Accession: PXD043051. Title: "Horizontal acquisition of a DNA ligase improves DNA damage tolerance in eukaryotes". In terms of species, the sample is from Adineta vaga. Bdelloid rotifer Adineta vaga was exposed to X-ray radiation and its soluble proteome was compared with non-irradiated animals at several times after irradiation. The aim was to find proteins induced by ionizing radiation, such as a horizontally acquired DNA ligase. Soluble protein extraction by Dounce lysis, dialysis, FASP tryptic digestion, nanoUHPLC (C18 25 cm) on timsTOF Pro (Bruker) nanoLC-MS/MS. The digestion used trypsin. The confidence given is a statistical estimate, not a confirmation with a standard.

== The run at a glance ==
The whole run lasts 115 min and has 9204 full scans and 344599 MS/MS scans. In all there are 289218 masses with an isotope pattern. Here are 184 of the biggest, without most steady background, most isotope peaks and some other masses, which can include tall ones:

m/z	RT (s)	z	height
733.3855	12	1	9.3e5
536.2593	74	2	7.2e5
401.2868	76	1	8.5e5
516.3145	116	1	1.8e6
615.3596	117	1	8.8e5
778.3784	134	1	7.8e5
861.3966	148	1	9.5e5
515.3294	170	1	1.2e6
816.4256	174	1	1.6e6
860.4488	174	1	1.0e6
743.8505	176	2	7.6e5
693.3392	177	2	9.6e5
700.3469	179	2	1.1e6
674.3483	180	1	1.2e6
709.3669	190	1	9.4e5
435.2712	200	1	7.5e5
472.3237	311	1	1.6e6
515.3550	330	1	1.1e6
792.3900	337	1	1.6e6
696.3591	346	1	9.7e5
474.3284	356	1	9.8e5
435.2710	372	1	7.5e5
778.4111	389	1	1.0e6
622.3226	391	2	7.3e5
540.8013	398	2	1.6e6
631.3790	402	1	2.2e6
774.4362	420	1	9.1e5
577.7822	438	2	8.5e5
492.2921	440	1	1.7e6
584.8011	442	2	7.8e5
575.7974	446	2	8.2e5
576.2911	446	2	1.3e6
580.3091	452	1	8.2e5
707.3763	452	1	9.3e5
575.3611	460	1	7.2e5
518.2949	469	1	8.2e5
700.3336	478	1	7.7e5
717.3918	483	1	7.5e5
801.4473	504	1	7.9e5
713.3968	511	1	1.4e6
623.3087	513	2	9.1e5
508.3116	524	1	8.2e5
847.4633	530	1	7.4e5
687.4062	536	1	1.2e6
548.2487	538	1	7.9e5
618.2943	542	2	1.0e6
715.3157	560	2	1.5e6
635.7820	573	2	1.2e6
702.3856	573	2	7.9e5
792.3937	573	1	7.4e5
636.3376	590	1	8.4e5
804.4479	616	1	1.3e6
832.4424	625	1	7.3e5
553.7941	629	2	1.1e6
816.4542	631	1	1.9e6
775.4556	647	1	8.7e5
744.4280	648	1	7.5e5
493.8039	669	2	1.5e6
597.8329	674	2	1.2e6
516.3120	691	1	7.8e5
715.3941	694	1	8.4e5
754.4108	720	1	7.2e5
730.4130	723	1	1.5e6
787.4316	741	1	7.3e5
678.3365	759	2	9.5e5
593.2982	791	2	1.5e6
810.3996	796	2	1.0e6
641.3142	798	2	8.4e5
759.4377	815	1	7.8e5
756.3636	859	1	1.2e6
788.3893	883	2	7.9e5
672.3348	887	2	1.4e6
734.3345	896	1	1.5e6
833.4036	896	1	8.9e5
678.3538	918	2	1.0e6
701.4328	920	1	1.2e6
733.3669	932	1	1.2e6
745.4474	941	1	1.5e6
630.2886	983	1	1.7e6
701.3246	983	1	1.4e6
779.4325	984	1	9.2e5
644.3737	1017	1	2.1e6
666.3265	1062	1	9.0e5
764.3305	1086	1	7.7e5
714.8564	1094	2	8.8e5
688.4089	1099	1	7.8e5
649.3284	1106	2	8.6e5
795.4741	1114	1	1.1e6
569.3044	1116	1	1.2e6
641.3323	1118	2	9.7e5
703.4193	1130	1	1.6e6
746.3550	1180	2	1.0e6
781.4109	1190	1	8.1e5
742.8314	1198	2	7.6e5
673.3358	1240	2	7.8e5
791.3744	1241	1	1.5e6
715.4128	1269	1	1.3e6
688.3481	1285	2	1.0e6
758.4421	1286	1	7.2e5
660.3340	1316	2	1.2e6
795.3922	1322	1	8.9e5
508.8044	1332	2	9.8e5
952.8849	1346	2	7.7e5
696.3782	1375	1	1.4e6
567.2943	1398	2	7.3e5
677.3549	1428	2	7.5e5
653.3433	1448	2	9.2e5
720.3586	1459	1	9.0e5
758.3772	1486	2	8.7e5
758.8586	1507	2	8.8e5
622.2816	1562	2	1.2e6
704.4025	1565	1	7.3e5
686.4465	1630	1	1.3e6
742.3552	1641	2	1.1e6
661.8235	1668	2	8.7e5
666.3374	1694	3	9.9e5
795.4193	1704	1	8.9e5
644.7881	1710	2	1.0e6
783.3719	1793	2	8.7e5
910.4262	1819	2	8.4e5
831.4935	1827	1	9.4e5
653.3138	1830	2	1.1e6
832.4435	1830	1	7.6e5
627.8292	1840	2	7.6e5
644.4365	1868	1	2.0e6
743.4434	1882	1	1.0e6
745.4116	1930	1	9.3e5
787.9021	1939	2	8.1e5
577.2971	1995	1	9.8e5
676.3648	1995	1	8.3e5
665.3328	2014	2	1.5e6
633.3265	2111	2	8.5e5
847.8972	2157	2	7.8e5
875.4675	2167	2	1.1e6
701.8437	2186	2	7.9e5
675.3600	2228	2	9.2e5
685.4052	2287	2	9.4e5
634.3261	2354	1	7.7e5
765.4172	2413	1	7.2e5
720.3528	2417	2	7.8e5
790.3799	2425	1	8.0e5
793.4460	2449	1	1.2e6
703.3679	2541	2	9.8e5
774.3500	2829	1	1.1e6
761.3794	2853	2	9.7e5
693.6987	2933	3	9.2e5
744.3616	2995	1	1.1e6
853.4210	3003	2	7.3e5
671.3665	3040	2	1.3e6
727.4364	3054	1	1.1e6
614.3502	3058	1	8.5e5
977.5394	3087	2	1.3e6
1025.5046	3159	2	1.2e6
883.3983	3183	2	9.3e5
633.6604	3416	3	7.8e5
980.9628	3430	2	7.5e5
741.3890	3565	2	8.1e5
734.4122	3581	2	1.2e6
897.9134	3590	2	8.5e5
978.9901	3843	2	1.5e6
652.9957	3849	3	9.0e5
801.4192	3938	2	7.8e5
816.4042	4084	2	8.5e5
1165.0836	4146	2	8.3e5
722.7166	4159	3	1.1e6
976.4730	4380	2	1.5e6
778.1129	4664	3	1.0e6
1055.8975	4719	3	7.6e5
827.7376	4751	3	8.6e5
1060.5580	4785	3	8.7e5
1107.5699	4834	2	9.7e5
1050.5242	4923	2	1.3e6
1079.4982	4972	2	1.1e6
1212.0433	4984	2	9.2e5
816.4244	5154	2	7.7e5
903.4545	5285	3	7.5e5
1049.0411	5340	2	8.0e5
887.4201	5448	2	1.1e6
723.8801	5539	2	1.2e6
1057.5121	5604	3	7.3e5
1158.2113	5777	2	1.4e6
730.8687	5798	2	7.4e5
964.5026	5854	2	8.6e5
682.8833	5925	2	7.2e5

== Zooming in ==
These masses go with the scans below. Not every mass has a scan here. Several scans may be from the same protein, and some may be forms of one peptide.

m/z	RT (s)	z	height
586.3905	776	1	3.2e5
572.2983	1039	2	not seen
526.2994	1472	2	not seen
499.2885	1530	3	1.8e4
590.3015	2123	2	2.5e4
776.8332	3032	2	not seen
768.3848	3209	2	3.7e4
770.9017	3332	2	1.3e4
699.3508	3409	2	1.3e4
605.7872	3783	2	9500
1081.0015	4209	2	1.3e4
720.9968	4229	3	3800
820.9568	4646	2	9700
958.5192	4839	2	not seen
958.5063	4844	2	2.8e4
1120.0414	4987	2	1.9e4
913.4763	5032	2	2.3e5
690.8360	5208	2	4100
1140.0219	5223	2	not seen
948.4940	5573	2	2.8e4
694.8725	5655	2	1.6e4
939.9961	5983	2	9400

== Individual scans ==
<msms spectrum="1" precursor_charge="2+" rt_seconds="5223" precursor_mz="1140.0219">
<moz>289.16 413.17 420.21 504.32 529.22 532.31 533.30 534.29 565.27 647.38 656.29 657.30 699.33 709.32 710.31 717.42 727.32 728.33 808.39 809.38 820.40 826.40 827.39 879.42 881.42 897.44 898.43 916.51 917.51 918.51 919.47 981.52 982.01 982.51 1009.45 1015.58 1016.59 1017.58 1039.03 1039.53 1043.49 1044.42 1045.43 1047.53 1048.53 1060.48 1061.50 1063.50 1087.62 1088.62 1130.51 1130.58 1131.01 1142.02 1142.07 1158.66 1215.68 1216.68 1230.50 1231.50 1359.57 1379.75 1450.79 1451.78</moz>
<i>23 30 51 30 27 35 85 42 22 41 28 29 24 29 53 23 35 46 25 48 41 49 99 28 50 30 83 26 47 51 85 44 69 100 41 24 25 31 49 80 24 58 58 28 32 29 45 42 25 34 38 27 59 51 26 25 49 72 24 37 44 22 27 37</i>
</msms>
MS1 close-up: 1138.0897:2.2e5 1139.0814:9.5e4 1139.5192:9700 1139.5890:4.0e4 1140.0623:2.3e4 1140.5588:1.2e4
Peptide call: LFTGLC[+57.0215]QVGAWGC[+57.0215]FDEFNR isolated at M+2, good, 85%; or another sequence or form, speculative, 15%
Peak assignments:
289.16 → y2
565.27 → y4
1044.42 → y8
1230.50 → y9
532.31 → b5
820.40 → b7
919.47 → b8
1047.53 → b10
504.32 → a5
1130.51 → precursor-17^2
1045.43 → y8 iso1
1048.53 → b10 iso1
1131.01 → precursor-17^2 iso1
1231.50 → y9 iso1

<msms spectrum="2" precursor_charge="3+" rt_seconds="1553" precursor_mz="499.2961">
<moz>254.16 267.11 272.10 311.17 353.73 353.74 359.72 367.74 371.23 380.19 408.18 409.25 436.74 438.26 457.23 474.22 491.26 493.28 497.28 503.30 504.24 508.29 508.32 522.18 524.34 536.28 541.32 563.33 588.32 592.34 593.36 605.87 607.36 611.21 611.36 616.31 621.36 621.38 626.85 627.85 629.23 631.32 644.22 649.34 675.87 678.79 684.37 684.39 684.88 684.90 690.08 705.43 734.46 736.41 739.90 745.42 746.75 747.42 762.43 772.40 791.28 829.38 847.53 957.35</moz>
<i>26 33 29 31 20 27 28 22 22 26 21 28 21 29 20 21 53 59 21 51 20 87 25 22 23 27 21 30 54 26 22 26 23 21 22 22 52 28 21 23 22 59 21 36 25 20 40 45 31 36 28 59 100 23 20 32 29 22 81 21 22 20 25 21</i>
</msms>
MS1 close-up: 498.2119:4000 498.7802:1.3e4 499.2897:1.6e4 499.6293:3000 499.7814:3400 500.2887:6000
Peptide call: KLEHLIIEHVHK, firm, 99%
Peak assignments:
649.34 → y5
762.43 → y6
438.26 → y7^2
563.33 → y9^2
627.85 → y10^2
684.39 → y11^2
371.23 → b3
508.29 → b4
621.38 → b5
734.46 → b6
367.74 → b6^2
847.53 → b7
631.32 → y5-18
675.87 → y11-17^2
491.26 → b4-17
380.19 → int(LEH)
493.28 → int(LEHL)

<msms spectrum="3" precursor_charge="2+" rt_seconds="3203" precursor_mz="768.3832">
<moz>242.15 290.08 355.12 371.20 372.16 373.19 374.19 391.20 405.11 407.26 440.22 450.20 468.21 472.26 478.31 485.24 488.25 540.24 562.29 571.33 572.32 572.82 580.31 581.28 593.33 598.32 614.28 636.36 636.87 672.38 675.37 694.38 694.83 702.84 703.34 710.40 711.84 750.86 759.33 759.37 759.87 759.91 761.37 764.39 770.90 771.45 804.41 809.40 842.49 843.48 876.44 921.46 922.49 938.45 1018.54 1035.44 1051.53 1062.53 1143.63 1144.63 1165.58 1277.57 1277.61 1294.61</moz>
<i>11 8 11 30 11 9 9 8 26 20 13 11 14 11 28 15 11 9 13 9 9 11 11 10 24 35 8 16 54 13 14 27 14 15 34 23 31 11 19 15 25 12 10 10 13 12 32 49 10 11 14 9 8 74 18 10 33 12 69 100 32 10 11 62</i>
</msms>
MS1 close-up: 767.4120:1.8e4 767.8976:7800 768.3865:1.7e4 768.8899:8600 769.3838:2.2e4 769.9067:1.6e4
Peptide call: IQENLEDTN[+0.9840]AFIK, firm, 99%
Peak assignments:
407.26 → y3
478.31 → y4
593.33 → y5
694.38 → y6
809.40 → y7
938.45 → y8
1051.53 → y9
1165.58 → y10
1294.61 → y11
711.84 → y12^2
242.15 → b2
371.20 → b3
485.24 → b4
598.32 → b5
1277.57 → y11-17
702.84 → y12-18^2
468.21 → b4-17
580.31 → b5-18
759.37 → precursor-18^2
759.87 → precursor-17^2

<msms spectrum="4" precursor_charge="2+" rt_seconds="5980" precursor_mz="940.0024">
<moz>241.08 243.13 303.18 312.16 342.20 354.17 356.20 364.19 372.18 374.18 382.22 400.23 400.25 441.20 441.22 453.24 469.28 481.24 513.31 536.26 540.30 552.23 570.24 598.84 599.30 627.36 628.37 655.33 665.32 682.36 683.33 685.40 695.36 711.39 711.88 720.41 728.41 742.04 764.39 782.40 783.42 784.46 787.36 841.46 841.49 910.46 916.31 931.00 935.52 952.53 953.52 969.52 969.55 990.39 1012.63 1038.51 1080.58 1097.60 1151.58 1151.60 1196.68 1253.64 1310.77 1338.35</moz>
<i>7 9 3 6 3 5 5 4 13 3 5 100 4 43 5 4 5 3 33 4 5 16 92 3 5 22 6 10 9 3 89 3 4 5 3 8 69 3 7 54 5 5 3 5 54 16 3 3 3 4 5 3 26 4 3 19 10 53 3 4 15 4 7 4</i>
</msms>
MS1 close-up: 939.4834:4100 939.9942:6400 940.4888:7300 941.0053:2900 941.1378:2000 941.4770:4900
Peptide call: [-17.0265]-QSLEELVQQLTNLPQR, firm, 99%
Peak assignments:
303.18 → y2
400.23 → y3
513.31 → y4
627.36 → y5
728.41 → y6
841.49 → y7
969.55 → y8
1097.60 → y9
1196.68 → y10
598.84 → y10^2
312.16 → b3
441.20 → b4
570.24 → b5
683.33 → b6
782.40 → b7
910.46 → b8
1038.51 → b9
1151.60 → b10
382.22 → y3-18
711.39 → y6-17
952.53 → y8-17
1080.58 → y9-17
540.30 → y9-18^2
552.23 → b5-18
665.32 → b6-18
764.39 → b7-18
655.33 → a6
931.00 → precursor-18^2
243.13 → int(LE)
342.20 → int(ELV)
372.18 → int(LEE)
453.24 → int(NLPQ)
469.28 → int(LVQQ)

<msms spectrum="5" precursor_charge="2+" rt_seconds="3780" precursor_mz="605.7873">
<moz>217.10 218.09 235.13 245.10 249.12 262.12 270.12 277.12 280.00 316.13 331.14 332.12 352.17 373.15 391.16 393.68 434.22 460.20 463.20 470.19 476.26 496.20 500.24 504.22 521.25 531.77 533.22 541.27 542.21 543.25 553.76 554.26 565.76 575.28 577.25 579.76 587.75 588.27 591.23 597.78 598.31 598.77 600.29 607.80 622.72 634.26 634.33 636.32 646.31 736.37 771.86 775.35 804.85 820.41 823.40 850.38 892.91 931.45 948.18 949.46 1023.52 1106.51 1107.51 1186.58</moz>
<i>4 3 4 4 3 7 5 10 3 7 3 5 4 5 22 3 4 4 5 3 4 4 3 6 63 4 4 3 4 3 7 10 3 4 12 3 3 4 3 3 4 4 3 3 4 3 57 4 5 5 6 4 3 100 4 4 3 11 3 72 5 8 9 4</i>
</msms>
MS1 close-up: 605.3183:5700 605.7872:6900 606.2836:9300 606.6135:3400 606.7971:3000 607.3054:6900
Peptide call: NFEWLSQMR, firm, 99%
Peak assignments:
434.22 → y3
521.25 → y4
634.33 → y5
820.41 → y6
949.46 → y7
262.12 → b2
391.16 → b3
577.25 → b4
504.22 → y4-17
931.45 → y7-18
245.10 → b2-17
373.15 → b3-18
249.12 → int(FE-28)
277.12 → int(FE)
316.13 → int(EW)

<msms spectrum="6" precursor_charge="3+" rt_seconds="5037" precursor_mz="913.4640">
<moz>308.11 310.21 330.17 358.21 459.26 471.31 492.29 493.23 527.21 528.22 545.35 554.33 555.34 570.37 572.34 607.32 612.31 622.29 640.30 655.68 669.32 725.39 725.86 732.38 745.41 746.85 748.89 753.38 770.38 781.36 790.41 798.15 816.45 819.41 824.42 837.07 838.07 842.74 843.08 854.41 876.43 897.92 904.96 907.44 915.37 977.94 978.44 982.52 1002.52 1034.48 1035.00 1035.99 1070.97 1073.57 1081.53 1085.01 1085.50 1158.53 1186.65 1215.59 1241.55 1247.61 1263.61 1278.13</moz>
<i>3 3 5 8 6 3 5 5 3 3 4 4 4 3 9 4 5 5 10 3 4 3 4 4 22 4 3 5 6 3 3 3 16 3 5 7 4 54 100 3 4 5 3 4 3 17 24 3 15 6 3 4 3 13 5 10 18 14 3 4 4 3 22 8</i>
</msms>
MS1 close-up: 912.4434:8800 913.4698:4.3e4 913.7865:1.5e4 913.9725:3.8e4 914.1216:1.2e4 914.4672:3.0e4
Peptide call: IVPLFTLC[+57.0215]SEQLSQQSHYDFGLR, firm, 99%
Peak assignments:
492.29 → y4
607.32 → y5
770.38 → y6
907.44 → y7
669.32 → y11^2
725.86 → y12^2
854.41 → y14^2
897.92 → y15^2
977.94 → y16^2
1034.48 → y17^2
1085.01 → y18^2
1158.53 → y19^2
1263.61 → y21^2
842.74 → y21^3
310.21 → b3
570.37 → b5
358.21 → int(PLF)
459.26 → int(PLFT)
572.34 → int(PLFTL)
732.38 → int(PLFTLC[+57.0215])
843.08 → y21^3 iso1
978.44 → y16^2 iso1
Probably mixed in: SEIYFIAWAPDTATIK (2+), giving b3 330.17, b4 493.23, b5 640.30, y7 745.41, b6 753.38, y8 816.45, b7 824.42, y9 1002.52, y10 1073.57, b9 1081.53, y11 1186.65

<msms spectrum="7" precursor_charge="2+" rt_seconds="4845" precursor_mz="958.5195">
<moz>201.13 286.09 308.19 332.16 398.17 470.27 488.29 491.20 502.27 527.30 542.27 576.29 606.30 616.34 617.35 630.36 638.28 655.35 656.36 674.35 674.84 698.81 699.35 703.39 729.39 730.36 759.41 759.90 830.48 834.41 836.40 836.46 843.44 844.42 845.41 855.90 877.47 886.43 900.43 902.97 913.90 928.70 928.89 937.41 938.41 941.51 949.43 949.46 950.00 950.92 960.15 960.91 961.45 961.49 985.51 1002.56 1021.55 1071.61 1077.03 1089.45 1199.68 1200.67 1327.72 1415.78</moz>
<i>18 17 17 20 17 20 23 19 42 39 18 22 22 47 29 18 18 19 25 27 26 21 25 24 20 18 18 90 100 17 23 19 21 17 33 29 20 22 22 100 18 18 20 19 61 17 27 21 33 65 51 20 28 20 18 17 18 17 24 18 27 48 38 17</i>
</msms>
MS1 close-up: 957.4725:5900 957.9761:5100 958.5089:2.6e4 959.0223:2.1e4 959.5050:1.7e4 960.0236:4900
Peptide call: MLSAVSQQIQTIQEALR, firm, 99%
Peak assignments:
488.29 → y4
616.34 → y5
830.48 → y7
1071.61 → y9
1199.68 → y10
1327.72 → y11
836.46 → y15^2
332.16 → b3
502.27 → b5
845.41 → b8
470.27 → y4-18
941.51 → y8-17
527.30 → y9-18^2
655.35 → y11-18^2
699.35 → b7-18
950.00 → precursor-17^2

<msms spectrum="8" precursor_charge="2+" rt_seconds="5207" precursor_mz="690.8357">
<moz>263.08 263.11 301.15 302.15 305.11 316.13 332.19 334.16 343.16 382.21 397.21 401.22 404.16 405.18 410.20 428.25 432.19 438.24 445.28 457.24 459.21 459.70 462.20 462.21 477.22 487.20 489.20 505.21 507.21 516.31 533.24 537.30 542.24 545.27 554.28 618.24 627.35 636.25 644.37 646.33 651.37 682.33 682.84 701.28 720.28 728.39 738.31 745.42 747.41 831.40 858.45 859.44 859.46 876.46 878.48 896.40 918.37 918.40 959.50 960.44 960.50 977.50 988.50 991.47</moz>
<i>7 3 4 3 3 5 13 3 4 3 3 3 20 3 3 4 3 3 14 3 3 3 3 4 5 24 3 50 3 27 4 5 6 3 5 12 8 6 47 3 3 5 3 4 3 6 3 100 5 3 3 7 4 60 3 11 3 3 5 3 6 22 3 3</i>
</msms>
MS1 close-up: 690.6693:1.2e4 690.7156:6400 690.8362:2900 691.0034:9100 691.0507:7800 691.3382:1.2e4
Peptide call: C[+39.9949]FLTMTQALNAK, fair, 70%; or another sequence or form, speculative, 30%
Peak assignments:
332.19 → y3
445.28 → y4
516.31 → y5
644.37 → y6
745.42 → y7
876.46 → y8
977.50 → y9
404.16 → b3
505.21 → b4
636.25 → b5
428.25 → y4-17
627.35 → y6-17
728.39 → y7-17
858.45 → y8-18
859.44 → y8-17
959.50 → y9-18
960.50 → y9-17
487.20 → b4-18
618.24 → b5-18
918.40 → b8-18
263.08 → a2
477.22 → a4
682.33 → precursor-17^2
301.15 → int(TQA)
432.19 → int(MTQA)
462.20 → int(TMTQ)

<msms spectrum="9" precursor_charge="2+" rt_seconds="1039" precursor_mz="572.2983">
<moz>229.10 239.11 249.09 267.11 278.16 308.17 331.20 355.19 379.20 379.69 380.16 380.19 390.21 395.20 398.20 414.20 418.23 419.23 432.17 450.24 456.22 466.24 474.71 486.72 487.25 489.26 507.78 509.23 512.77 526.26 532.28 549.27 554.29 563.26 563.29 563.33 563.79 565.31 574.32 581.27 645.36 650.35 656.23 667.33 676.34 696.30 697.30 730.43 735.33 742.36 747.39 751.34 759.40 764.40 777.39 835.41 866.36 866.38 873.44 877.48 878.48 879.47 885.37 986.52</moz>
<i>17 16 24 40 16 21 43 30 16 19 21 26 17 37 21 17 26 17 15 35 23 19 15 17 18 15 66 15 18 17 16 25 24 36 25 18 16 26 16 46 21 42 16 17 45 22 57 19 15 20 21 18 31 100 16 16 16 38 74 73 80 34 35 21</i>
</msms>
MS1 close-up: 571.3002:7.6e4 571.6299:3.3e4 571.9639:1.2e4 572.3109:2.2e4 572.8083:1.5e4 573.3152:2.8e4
Peptide call: EHINSITAMK, firm, 99%
Peak assignments:
278.16 → y2
450.24 → y4
563.33 → y5
650.35 → y6
764.40 → y7
877.48 → y8
507.78 → y9^2
267.11 → b2
380.19 → b3
581.27 → b5
398.20 → b7^2
747.39 → y7-17
249.09 → b2-18
563.26 → b5-18
676.34 → b6-18
777.39 → b7-18
239.11 → a2
563.29 → precursor-18^2
563.79 → precursor-17^2
878.48 → y8 iso1

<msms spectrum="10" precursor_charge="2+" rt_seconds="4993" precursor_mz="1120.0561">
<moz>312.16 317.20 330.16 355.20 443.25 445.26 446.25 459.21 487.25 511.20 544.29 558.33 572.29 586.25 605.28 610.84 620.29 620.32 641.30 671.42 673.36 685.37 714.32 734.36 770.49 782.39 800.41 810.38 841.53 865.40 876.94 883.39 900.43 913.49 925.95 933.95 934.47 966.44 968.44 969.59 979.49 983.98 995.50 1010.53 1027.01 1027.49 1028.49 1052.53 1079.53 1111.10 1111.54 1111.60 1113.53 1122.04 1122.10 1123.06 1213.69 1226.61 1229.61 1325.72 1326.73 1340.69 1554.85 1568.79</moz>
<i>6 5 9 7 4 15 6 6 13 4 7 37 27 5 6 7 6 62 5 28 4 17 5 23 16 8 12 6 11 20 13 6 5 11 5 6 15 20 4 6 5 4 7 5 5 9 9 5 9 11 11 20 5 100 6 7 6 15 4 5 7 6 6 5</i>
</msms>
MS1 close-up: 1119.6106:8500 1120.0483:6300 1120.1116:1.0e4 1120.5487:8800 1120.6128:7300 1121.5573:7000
Peptide call: SVSVNPNMAIFITMNPGYAGR, firm, 99%
Peak assignments:
620.32 → y6
734.36 → y7
865.40 → y8
966.44 → y9
1079.53 → y10
1226.61 → y11
876.94 → y16^2
933.95 → y17^2
1027.01 → y19^2
487.25 → b5
900.43 → b9
355.20 → b4-18
883.39 → b9-17
995.50 → b10-18
1111.54 → precursor-17^2

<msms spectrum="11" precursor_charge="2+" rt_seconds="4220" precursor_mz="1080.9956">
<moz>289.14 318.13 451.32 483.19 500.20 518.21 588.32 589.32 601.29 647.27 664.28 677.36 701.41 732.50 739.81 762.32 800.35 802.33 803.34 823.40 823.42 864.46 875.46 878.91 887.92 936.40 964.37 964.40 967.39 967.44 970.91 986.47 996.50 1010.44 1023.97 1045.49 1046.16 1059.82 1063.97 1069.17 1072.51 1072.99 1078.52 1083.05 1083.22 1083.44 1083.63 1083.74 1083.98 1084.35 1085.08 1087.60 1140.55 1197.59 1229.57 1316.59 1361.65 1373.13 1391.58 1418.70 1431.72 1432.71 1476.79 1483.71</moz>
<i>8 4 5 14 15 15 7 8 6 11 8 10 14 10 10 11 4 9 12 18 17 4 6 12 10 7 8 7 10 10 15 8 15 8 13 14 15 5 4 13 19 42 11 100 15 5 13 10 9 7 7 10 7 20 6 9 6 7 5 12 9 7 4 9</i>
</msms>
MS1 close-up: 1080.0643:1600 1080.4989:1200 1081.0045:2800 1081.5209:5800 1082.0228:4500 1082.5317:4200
Peptide call: MANAEFHYGFEYLGIQDR, tentative, 45%; or MANAEFHYGFEYLGLQDR, tentative, 45%
Peak assignments (best match):
588.32 → y5
701.41 → y6
864.46 → y7
1140.55 → y9
1197.59 → y10
664.28 → b6
964.40 → b8
878.91 → y14-17^2
289.14 → a3
936.40 → a8

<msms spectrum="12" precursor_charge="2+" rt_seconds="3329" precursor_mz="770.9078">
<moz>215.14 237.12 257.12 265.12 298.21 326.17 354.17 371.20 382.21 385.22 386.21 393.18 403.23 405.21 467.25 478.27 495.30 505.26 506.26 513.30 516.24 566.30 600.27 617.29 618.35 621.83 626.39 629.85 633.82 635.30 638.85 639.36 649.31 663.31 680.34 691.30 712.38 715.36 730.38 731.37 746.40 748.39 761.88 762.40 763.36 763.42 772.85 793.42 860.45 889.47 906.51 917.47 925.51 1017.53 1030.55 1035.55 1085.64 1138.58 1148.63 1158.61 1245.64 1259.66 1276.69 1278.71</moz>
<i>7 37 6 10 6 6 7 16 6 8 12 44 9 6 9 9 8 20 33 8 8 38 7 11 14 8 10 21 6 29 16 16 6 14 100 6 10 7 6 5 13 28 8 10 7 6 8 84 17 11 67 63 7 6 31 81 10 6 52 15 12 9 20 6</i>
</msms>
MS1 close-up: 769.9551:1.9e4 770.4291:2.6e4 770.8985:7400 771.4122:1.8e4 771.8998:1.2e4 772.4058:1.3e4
Peptide call: TYQLELINYQQK, firm, 99%
Peak assignments:
403.23 → y3
566.30 → y4
680.34 → y5
793.42 → y6
906.51 → y7
1035.55 → y8
1148.63 → y9
1276.69 → y10
638.85 → y10^2
265.12 → b2
393.18 → b3
506.26 → b4
635.30 → b5
748.39 → b6
1138.58 → b9
385.22 → y3-18
386.21 → y3-17
663.31 → y5-17
889.47 → y7-17
1017.53 → y8-18
1259.66 → y10-17
629.85 → y10-18^2
617.29 → b5-18
730.38 → b6-18
731.37 → b6-17
237.12 → a2
478.27 → a4
762.40 → precursor-17^2
257.12 → int(QQ)
371.20 → int(QLE)
405.21 → int(YQL)
639.36 → y10^2 iso1

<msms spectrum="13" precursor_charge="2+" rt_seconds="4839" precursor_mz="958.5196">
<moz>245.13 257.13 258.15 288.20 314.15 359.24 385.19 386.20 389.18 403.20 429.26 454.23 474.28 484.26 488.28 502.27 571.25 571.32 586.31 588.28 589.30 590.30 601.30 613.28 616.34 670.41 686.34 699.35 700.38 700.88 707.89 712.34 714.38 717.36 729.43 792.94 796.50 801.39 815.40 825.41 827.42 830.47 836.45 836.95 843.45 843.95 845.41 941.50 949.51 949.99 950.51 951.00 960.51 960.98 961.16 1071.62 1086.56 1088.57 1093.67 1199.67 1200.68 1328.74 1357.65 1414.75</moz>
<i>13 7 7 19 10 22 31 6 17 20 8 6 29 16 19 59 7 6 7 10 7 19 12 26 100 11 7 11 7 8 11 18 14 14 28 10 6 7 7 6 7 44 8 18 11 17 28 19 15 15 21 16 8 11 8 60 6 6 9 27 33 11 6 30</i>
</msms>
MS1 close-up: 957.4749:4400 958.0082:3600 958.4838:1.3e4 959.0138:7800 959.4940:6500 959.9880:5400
The same precursor as scan 7 and at about the same time. Recurring here: scan 7's b5, b8, y4, y5, y7, y9, y10 and y15^2.
Peptide call: MLSAVSQQIQTIQEALR, firm, 99%
Peak assignments:
288.20 → y2
359.24 → y3
488.28 → y4
616.34 → y5
729.43 → y6
830.47 → y7
1071.62 → y9
1199.67 → y10
1414.75 → y12
707.89 → y12^2
792.94 → y14^2
836.45 → y15^2
245.13 → b2
403.20 → b4
502.27 → b5
589.30 → b6
717.36 → b7
845.41 → b8
1086.56 → b10
941.50 → y8-17
314.15 → b3-18
385.19 → b4-18
484.26 → b5-18
699.35 → b7-18
827.42 → b8-18
474.28 → a5
949.51 → precursor-18^2
949.99 → precursor-17^2
257.13 → int(QQ)
258.15 → int(SAV)
386.20 → int(AVSQ)
1200.68 → y10 iso1

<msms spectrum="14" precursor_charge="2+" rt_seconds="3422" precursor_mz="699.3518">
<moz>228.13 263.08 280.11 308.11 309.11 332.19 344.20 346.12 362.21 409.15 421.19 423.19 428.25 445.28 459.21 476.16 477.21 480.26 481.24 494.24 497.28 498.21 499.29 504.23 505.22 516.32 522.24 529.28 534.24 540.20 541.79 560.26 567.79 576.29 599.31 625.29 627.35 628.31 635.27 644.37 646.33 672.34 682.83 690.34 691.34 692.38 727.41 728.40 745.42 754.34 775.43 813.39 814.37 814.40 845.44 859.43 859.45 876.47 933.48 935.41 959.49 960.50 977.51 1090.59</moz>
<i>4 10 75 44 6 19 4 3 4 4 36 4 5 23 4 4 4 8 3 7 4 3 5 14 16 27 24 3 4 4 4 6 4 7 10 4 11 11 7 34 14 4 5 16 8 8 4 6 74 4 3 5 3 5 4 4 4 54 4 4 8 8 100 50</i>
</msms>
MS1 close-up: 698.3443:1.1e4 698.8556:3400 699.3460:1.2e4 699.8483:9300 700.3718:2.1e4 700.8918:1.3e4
Peptide call: C[+57.0215]FLTMTQALNAK, firm, 99%
Peak assignments:
332.19 → y3
445.28 → y4
516.32 → y5
644.37 → y6
745.42 → y7
876.47 → y8
977.51 → y9
1090.59 → y10
308.11 → b2
421.19 → b3
522.24 → b4
754.34 → b6
428.25 → y4-17
499.29 → y5-17
627.35 → y6-17
727.41 → y7-18
728.40 → y7-17
859.43 → y8-17
959.49 → y9-18
960.50 → y9-17
480.26 → y9-18^2
504.23 → b4-18
635.27 → b5-18
935.41 → b8-18
280.11 → a2
494.24 → a4
690.34 → precursor-18^2
228.13 → int(LN)
344.20 → int(FLT-18)
362.21 → int(FLT)

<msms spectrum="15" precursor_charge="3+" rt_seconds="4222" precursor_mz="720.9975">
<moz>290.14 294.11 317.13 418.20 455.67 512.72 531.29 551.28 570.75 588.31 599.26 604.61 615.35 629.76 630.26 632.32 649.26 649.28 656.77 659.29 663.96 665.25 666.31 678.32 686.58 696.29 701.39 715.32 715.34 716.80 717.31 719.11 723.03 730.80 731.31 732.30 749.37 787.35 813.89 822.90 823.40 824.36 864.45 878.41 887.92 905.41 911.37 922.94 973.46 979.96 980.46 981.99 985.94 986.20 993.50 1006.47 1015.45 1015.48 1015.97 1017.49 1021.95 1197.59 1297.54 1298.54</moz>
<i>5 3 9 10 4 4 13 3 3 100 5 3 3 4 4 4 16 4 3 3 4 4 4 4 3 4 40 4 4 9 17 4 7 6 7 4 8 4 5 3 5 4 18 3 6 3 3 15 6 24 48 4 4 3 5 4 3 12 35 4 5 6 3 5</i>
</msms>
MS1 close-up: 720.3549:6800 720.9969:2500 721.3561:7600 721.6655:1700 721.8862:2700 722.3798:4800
Peptide call: MANAEFHYGFEYLGIQDR, tentative, 50%; or MANAEFHYGFEYLGLQDR, tentative, 50%
Peak assignments (best match):
290.14 → y2
418.20 → y3
531.29 → y4
588.31 → y5
701.39 → y6
864.45 → y7
993.50 → y8
1197.59 → y10
749.37 → y12^2
822.90 → y13^2
922.94 → y15^2
979.96 → y16^2
1015.48 → y17^2
317.13 → b3
1297.54 → b11
649.26 → b11^2
730.80 → b12^2
787.35 → b13^2
813.89 → y13-18^2
878.41 → y14-18^2
1006.47 → y17-18^2
715.32 → precursor-17^3
731.31 → b12^2 iso1
823.40 → y13^2 iso1
980.46 → y16^2 iso1

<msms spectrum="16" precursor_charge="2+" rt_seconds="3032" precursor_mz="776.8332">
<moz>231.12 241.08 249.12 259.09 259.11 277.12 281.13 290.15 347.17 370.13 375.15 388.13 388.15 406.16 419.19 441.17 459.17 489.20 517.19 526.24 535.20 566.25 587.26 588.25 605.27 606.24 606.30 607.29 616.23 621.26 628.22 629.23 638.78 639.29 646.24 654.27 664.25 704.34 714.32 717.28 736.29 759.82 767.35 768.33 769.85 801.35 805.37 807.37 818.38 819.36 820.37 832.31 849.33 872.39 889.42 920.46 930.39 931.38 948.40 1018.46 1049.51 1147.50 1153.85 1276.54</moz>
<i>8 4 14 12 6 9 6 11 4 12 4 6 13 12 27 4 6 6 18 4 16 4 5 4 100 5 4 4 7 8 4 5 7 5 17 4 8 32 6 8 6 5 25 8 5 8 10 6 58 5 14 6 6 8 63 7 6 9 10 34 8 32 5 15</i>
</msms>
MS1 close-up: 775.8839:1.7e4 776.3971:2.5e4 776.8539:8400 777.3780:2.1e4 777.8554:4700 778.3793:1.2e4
Peptide call: EFEEEANVWEDR, firm, 99%
Peak assignments:
290.15 → y2
419.19 → y3
605.27 → y4
704.34 → y5
818.38 → y6
889.42 → y7
1018.46 → y8
1147.50 → y9
1276.54 → y10
638.78 → y10^2
277.12 → b2
406.16 → b3
535.20 → b4
664.25 → b5
849.33 → b7
948.40 → b8
587.26 → y4-18
588.25 → y4-17
801.35 → y6-17
872.39 → y7-17
259.11 → b2-18
388.15 → b3-18
517.19 → b4-18
646.24 → b5-18
717.28 → b6-18
930.39 → b8-18
249.12 → a2
241.08 → int(EE-18)
259.09 → int(EE)
370.13 → int(EEE-18)
388.13 → int(EEE)
459.17 → int(EEEA)

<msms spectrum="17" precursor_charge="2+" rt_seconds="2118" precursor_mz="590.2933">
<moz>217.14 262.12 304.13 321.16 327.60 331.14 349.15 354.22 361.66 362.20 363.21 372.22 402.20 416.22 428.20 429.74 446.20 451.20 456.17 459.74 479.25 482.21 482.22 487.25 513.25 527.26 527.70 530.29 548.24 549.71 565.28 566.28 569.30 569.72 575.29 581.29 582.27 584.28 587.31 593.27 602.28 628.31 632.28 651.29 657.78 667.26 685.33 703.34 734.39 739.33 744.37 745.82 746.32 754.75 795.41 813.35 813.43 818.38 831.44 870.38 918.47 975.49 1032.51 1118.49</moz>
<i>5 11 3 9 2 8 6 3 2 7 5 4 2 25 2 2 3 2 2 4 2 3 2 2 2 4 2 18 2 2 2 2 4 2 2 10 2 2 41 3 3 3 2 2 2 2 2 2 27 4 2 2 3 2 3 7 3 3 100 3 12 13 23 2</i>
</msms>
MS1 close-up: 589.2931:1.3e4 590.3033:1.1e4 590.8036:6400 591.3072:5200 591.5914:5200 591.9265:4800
Peptide call: FGGSPFGPAGTGK, firm, 99%
Peak assignments:
362.20 → y4
530.29 → y6
587.31 → y7
734.39 → y8
831.44 → y9
416.22 → y9^2
918.47 → y10
459.74 → y10^2
975.49 → y11
1032.51 → y12
262.12 → b3
349.15 → b4
446.20 → b5
593.27 → b6
818.38 → b9
569.30 → y7-18
813.43 → y9-18
479.25 → y11-18^2
331.14 → b4-18
428.20 → b5-18
632.28 → b7-18
321.16 → a4
581.29 → precursor-18^2
527.26 → int(PFGPAG)

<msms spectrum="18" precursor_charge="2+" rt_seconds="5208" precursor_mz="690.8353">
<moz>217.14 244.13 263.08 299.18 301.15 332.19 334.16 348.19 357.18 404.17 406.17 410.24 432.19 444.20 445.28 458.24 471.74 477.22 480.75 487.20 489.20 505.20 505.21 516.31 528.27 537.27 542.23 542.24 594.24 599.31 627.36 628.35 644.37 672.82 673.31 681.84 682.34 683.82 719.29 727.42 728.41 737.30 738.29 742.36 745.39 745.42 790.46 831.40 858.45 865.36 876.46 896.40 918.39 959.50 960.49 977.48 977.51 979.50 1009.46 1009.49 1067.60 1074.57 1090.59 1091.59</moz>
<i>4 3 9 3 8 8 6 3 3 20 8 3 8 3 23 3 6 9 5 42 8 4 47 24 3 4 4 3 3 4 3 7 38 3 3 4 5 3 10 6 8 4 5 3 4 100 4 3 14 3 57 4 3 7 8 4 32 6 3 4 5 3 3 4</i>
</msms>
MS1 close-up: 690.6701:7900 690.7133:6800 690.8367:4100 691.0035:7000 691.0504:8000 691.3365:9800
Compared with scan 14, this peptide measures about 17.03 Da lighter. Recurring here: that scan's y3, y4, y5, y6, y7, y8, y9 and y10. Shifted by that mass: that scan's b3 to 404.17, b4 to 505.21, b6 to 737.30.
Peptide call: C[+39.9949]FLTMTQALNAK, fair, 75%; or another sequence or form, speculative, 25%
Peak assignments:
332.19 → y3
445.28 → y4
516.31 → y5
644.37 → y6
745.42 → y7
876.46 → y8
977.51 → y9
1090.59 → y10
404.17 → b3
505.21 → b4
737.30 → b6
865.36 → b7
727.42 → y7-18
858.45 → y8-18
959.50 → y9-18
960.49 → y9-17
487.20 → b4-18
719.29 → b6-18
918.39 → b8-18
263.08 → a2
477.22 → a4
681.84 → precursor-18^2
301.15 → int(TQA)
432.19 → int(MTQA)
682.34 → precursor-18^2 iso1
1091.59 → y10 iso1

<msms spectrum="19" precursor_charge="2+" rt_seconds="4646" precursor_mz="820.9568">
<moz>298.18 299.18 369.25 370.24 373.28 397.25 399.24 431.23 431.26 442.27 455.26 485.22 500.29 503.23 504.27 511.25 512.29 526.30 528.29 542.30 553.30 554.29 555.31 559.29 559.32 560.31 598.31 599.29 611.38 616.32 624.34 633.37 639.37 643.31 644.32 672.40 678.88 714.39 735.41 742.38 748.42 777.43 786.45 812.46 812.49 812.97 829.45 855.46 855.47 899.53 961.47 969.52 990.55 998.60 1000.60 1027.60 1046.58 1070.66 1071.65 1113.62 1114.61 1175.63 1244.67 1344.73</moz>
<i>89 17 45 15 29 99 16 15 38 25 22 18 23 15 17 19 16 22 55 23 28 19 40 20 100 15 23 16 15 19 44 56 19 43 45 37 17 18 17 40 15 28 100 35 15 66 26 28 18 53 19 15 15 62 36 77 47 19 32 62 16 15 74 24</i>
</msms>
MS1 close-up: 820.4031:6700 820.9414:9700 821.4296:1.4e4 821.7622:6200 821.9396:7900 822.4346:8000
Peptide call: SPLVMDVLNIQGVQK, firm, 99%
Peak assignments:
431.26 → y4
559.32 → y5
672.40 → y6
786.45 → y7
899.53 → y8
998.60 → y9
1113.62 → y10
1244.67 → y11
777.43 → y14^2
298.18 → b3
397.25 → b4
528.29 → b5
643.31 → b6
742.38 → b7
855.46 → b8
969.52 → b9
542.30 → y5-17
369.25 → a4
500.29 → a5
714.39 → a7
812.46 → precursor-17^2

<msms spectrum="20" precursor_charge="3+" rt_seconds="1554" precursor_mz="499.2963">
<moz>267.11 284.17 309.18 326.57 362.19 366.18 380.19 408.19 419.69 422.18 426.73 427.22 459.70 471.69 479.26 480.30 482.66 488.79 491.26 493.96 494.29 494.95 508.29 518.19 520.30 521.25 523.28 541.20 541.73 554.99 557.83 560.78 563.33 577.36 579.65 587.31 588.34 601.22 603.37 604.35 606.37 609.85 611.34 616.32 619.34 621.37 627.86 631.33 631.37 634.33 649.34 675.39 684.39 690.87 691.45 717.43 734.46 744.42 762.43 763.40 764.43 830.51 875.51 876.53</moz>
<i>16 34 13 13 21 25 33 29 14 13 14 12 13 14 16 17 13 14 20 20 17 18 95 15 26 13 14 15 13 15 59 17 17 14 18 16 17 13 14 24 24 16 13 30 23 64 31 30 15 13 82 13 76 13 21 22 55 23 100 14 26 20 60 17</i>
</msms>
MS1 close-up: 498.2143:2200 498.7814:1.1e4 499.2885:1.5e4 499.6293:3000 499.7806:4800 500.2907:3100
Same precursor as scan 2 and at about the same time. Shared peaks include scan 2's b4, b5, b6, y5, y6, y9^2 and y11^2.
Peptide call: KLEHLIIEHVHK, firm, 99%
Peak assignments:
284.17 → y2
520.30 → y4
649.34 → y5
762.43 → y6
875.51 → y7
563.33 → y9^2
684.39 → y11^2
508.29 → b4
621.37 → b5
734.46 → b6
488.79 → b8^2
675.39 → b11^2
631.33 → y5-18
744.42 → y6-18
619.34 → y10-17^2
491.26 → b4-17
604.35 → b5-17
717.43 → b6-17
830.51 → b7-17
267.11 → int(EH)
380.19 → int(LEH)
479.26 → int(IEHV)

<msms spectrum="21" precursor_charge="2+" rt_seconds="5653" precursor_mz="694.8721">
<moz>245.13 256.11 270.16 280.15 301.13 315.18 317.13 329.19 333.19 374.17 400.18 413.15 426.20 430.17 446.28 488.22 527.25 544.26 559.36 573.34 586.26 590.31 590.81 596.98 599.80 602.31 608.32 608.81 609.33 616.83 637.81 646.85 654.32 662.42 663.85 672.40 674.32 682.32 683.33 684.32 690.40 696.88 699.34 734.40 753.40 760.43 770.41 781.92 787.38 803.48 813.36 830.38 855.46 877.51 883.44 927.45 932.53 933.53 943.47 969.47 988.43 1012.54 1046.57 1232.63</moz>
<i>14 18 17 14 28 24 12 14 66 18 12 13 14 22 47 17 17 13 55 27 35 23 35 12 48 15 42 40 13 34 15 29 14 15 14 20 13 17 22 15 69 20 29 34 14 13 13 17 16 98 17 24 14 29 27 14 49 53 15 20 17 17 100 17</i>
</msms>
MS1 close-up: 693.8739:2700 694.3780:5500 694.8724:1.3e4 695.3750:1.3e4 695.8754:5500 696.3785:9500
Peptide call: GVWNELMLIWK, firm, 99%
Peak assignments:
333.19 → y2
446.28 → y3
559.36 → y4
690.40 → y5
803.48 → y6
932.53 → y7
1046.57 → y8
616.83 → y9^2
586.26 → b5
699.34 → b6
830.38 → b7
943.47 → b8
608.32 → y9-17^2
682.32 → b6-17
813.36 → b7-17
315.18 → a3
245.13 → int(LM)
301.13 → int(WN)
374.17 → int(ELM)
430.17 → int(WNE)
488.22 → int(NELM)
933.53 → y7 iso1

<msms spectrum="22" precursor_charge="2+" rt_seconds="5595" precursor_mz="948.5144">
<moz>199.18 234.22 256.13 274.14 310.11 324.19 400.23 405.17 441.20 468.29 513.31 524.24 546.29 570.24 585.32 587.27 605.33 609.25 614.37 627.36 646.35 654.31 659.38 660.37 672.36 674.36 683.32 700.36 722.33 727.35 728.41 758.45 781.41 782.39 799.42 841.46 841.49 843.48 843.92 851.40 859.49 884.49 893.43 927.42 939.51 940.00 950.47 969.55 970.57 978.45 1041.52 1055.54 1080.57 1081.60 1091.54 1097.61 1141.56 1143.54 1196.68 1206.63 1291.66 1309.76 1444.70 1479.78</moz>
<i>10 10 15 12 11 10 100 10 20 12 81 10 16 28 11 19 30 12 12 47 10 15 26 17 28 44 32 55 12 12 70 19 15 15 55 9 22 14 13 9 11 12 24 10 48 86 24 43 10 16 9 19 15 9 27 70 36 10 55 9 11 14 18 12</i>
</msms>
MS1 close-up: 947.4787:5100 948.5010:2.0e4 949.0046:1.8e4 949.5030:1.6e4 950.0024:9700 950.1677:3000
Compared with scan 4, the neutral mass is about 17.02 Da heavier. The peaks in common include that scan's y3, y4, y5, y6, y7, y8, y9 and y10. Shifted by that mass: that scan's b5 to 587.27, b6 to 700.36, b7 to 799.42, b9 to 1055.54.
Peptide call: QSLEELVQQLTNLPQR, firm, 99%
Peak assignments:
400.23 → y3
513.31 → y4
627.36 → y5
728.41 → y6
841.49 → y7
969.55 → y8
1097.61 → y9
1196.68 → y10
1309.76 → y11
884.49 → y15^2
587.27 → b5
700.36 → b6
799.42 → b7
1055.54 → b9
1080.57 → y9-17
441.20 → b4-17
570.24 → b5-17
683.32 → b6-17
781.41 → b7-18
782.39 → b7-17
1479.78 → b13-17
672.36 → a6
939.51 → precursor-18^2
940.00 → precursor-17^2
Probably mixed in: TATFAISILQQLDMESK (2+), giving b3 274.14, b6 605.33, y9 1091.54, y11 1291.66

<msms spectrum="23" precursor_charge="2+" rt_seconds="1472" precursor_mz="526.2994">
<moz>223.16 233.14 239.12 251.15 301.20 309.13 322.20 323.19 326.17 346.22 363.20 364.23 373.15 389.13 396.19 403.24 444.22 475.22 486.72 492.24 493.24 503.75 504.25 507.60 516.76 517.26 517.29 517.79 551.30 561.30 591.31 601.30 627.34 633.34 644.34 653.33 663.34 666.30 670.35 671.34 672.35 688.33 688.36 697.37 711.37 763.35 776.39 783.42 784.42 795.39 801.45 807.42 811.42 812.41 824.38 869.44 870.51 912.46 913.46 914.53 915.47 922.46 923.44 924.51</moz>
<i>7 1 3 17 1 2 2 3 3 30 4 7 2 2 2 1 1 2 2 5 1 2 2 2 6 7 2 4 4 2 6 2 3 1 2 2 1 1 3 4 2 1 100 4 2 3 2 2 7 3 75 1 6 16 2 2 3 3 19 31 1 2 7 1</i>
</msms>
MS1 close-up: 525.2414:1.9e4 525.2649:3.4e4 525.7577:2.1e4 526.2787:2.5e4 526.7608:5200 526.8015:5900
Peptide call: HLLPVETSR, firm, 99%
Peak assignments:
363.20 → y3
492.24 → y4
591.31 → y5
688.36 → y6
801.45 → y7
914.53 → y8
251.15 → b2
364.23 → b3
475.22 → y4-17
670.35 → y6-18
671.34 → y6-17
784.42 → y7-17
233.14 → b2-18
346.22 → b3-18
223.16 → a2
517.29 → precursor-18^2

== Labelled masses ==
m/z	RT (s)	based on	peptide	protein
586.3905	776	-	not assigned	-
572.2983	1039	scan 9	EHINSITAMK	Dynein heavy chain, cytoplasmic (A0A814RNX3)
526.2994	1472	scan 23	HLLPVETSR	Dynein heavy chain, cytoplasmic (A0A814RNX3)
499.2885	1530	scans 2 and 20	KLEHLIIEHVHK	Dynein heavy chain, cytoplasmic (A0A814RNX3)
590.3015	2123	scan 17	FGGSPFGPAGTGK	Dynein heavy chain, cytoplasmic (A0A814RNX3)
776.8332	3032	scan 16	EFEEEANVWEDR	Dynein heavy chain, cytoplasmic (A0A814RNX3)
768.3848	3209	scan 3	IQENLEDTN[+0.9840]AFIK	Dynein heavy chain, cytoplasmic (A0A814RNX3)
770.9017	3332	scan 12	TYQLELINYQQK	Dynein heavy chain, cytoplasmic (A0A814RNX3)
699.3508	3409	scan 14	C[+57.0215]FLTMTQALNAK	Dynein heavy chain, cytoplasmic (A0A814RNX3)
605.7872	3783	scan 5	NFEWLSQMR	Dynein heavy chain, cytoplasmic (A0A814RNX3)
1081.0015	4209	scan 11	MANAEFHYGFEYLGIQDR (I or L uncertain)	Dynein heavy chain, cytoplasmic (A0A814RNX3)
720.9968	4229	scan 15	MANAEFHYGFEYLGIQDR (I or L uncertain)	Dynein heavy chain, cytoplasmic (A0A814RNX3)
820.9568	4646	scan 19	SPLVMDVLNIQGVQK	Dynein heavy chain, cytoplasmic (A0A814RNX3)
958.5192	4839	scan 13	MLSAVSQQIQTIQEALR	Dynein heavy chain, cytoplasmic (A0A814RNX3)
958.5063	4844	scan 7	MLSAVSQQIQTIQEALR	Dynein heavy chain, cytoplasmic (A0A814RNX3)
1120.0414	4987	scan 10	SVSVNPNMAIFITMNPGYAGR	Dynein heavy chain, cytoplasmic (A0A814RNX3)
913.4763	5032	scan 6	IVPLFTLC[+57.0215]SEQLSQQSHYDFGLR	Dynein heavy chain, cytoplasmic (A0A814RNX3)
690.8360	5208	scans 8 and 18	C[+39.9949]FLTMTQALNAK (uncertain)	Dynein heavy chain, cytoplasmic (A0A814RNX3), if the peptide is right
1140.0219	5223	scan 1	LFTGLC[+57.0215]QVGAWGC[+57.0215]FDEFNR isolated at M+2	Dynein heavy chain, cytoplasmic (A0A814RNX3)
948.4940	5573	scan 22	QSLEELVQQLTNLPQR	Dynein heavy chain, cytoplasmic (A0A814RNX3)
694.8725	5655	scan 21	GVWNELMLIWK	Dynein heavy chain, cytoplasmic (A0A814RNX3)
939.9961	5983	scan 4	[-17.0265]-QSLEELVQQLTNLPQR	Dynein heavy chain, cytoplasmic (A0A814RNX3)

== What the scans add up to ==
- Scans 1, 2, 3, 4, 5, 6, 7, 9, 10, 11, 12, 13, 14, 15, 16, 17, 19, 20, 21, 22 and 23: 17 peptides of Dynein heavy chain, cytoplasmic (EDS130_LOCUS21755, A0A814RNX3, Adineta ricciae). These scans cover residues 1380-1390, 1410-1425, 1521-1532, 1548-1557, 1564-1575, 1608-1616, 1634-1648, 1775-1787, 1854-1865, 1882-1890, 1908-1925, 1935-1959, 1991-2009, 2014-2030, 2049-2069 and 2113-2135 of its 4684 residues. Scans 8 and 18 may belong here too.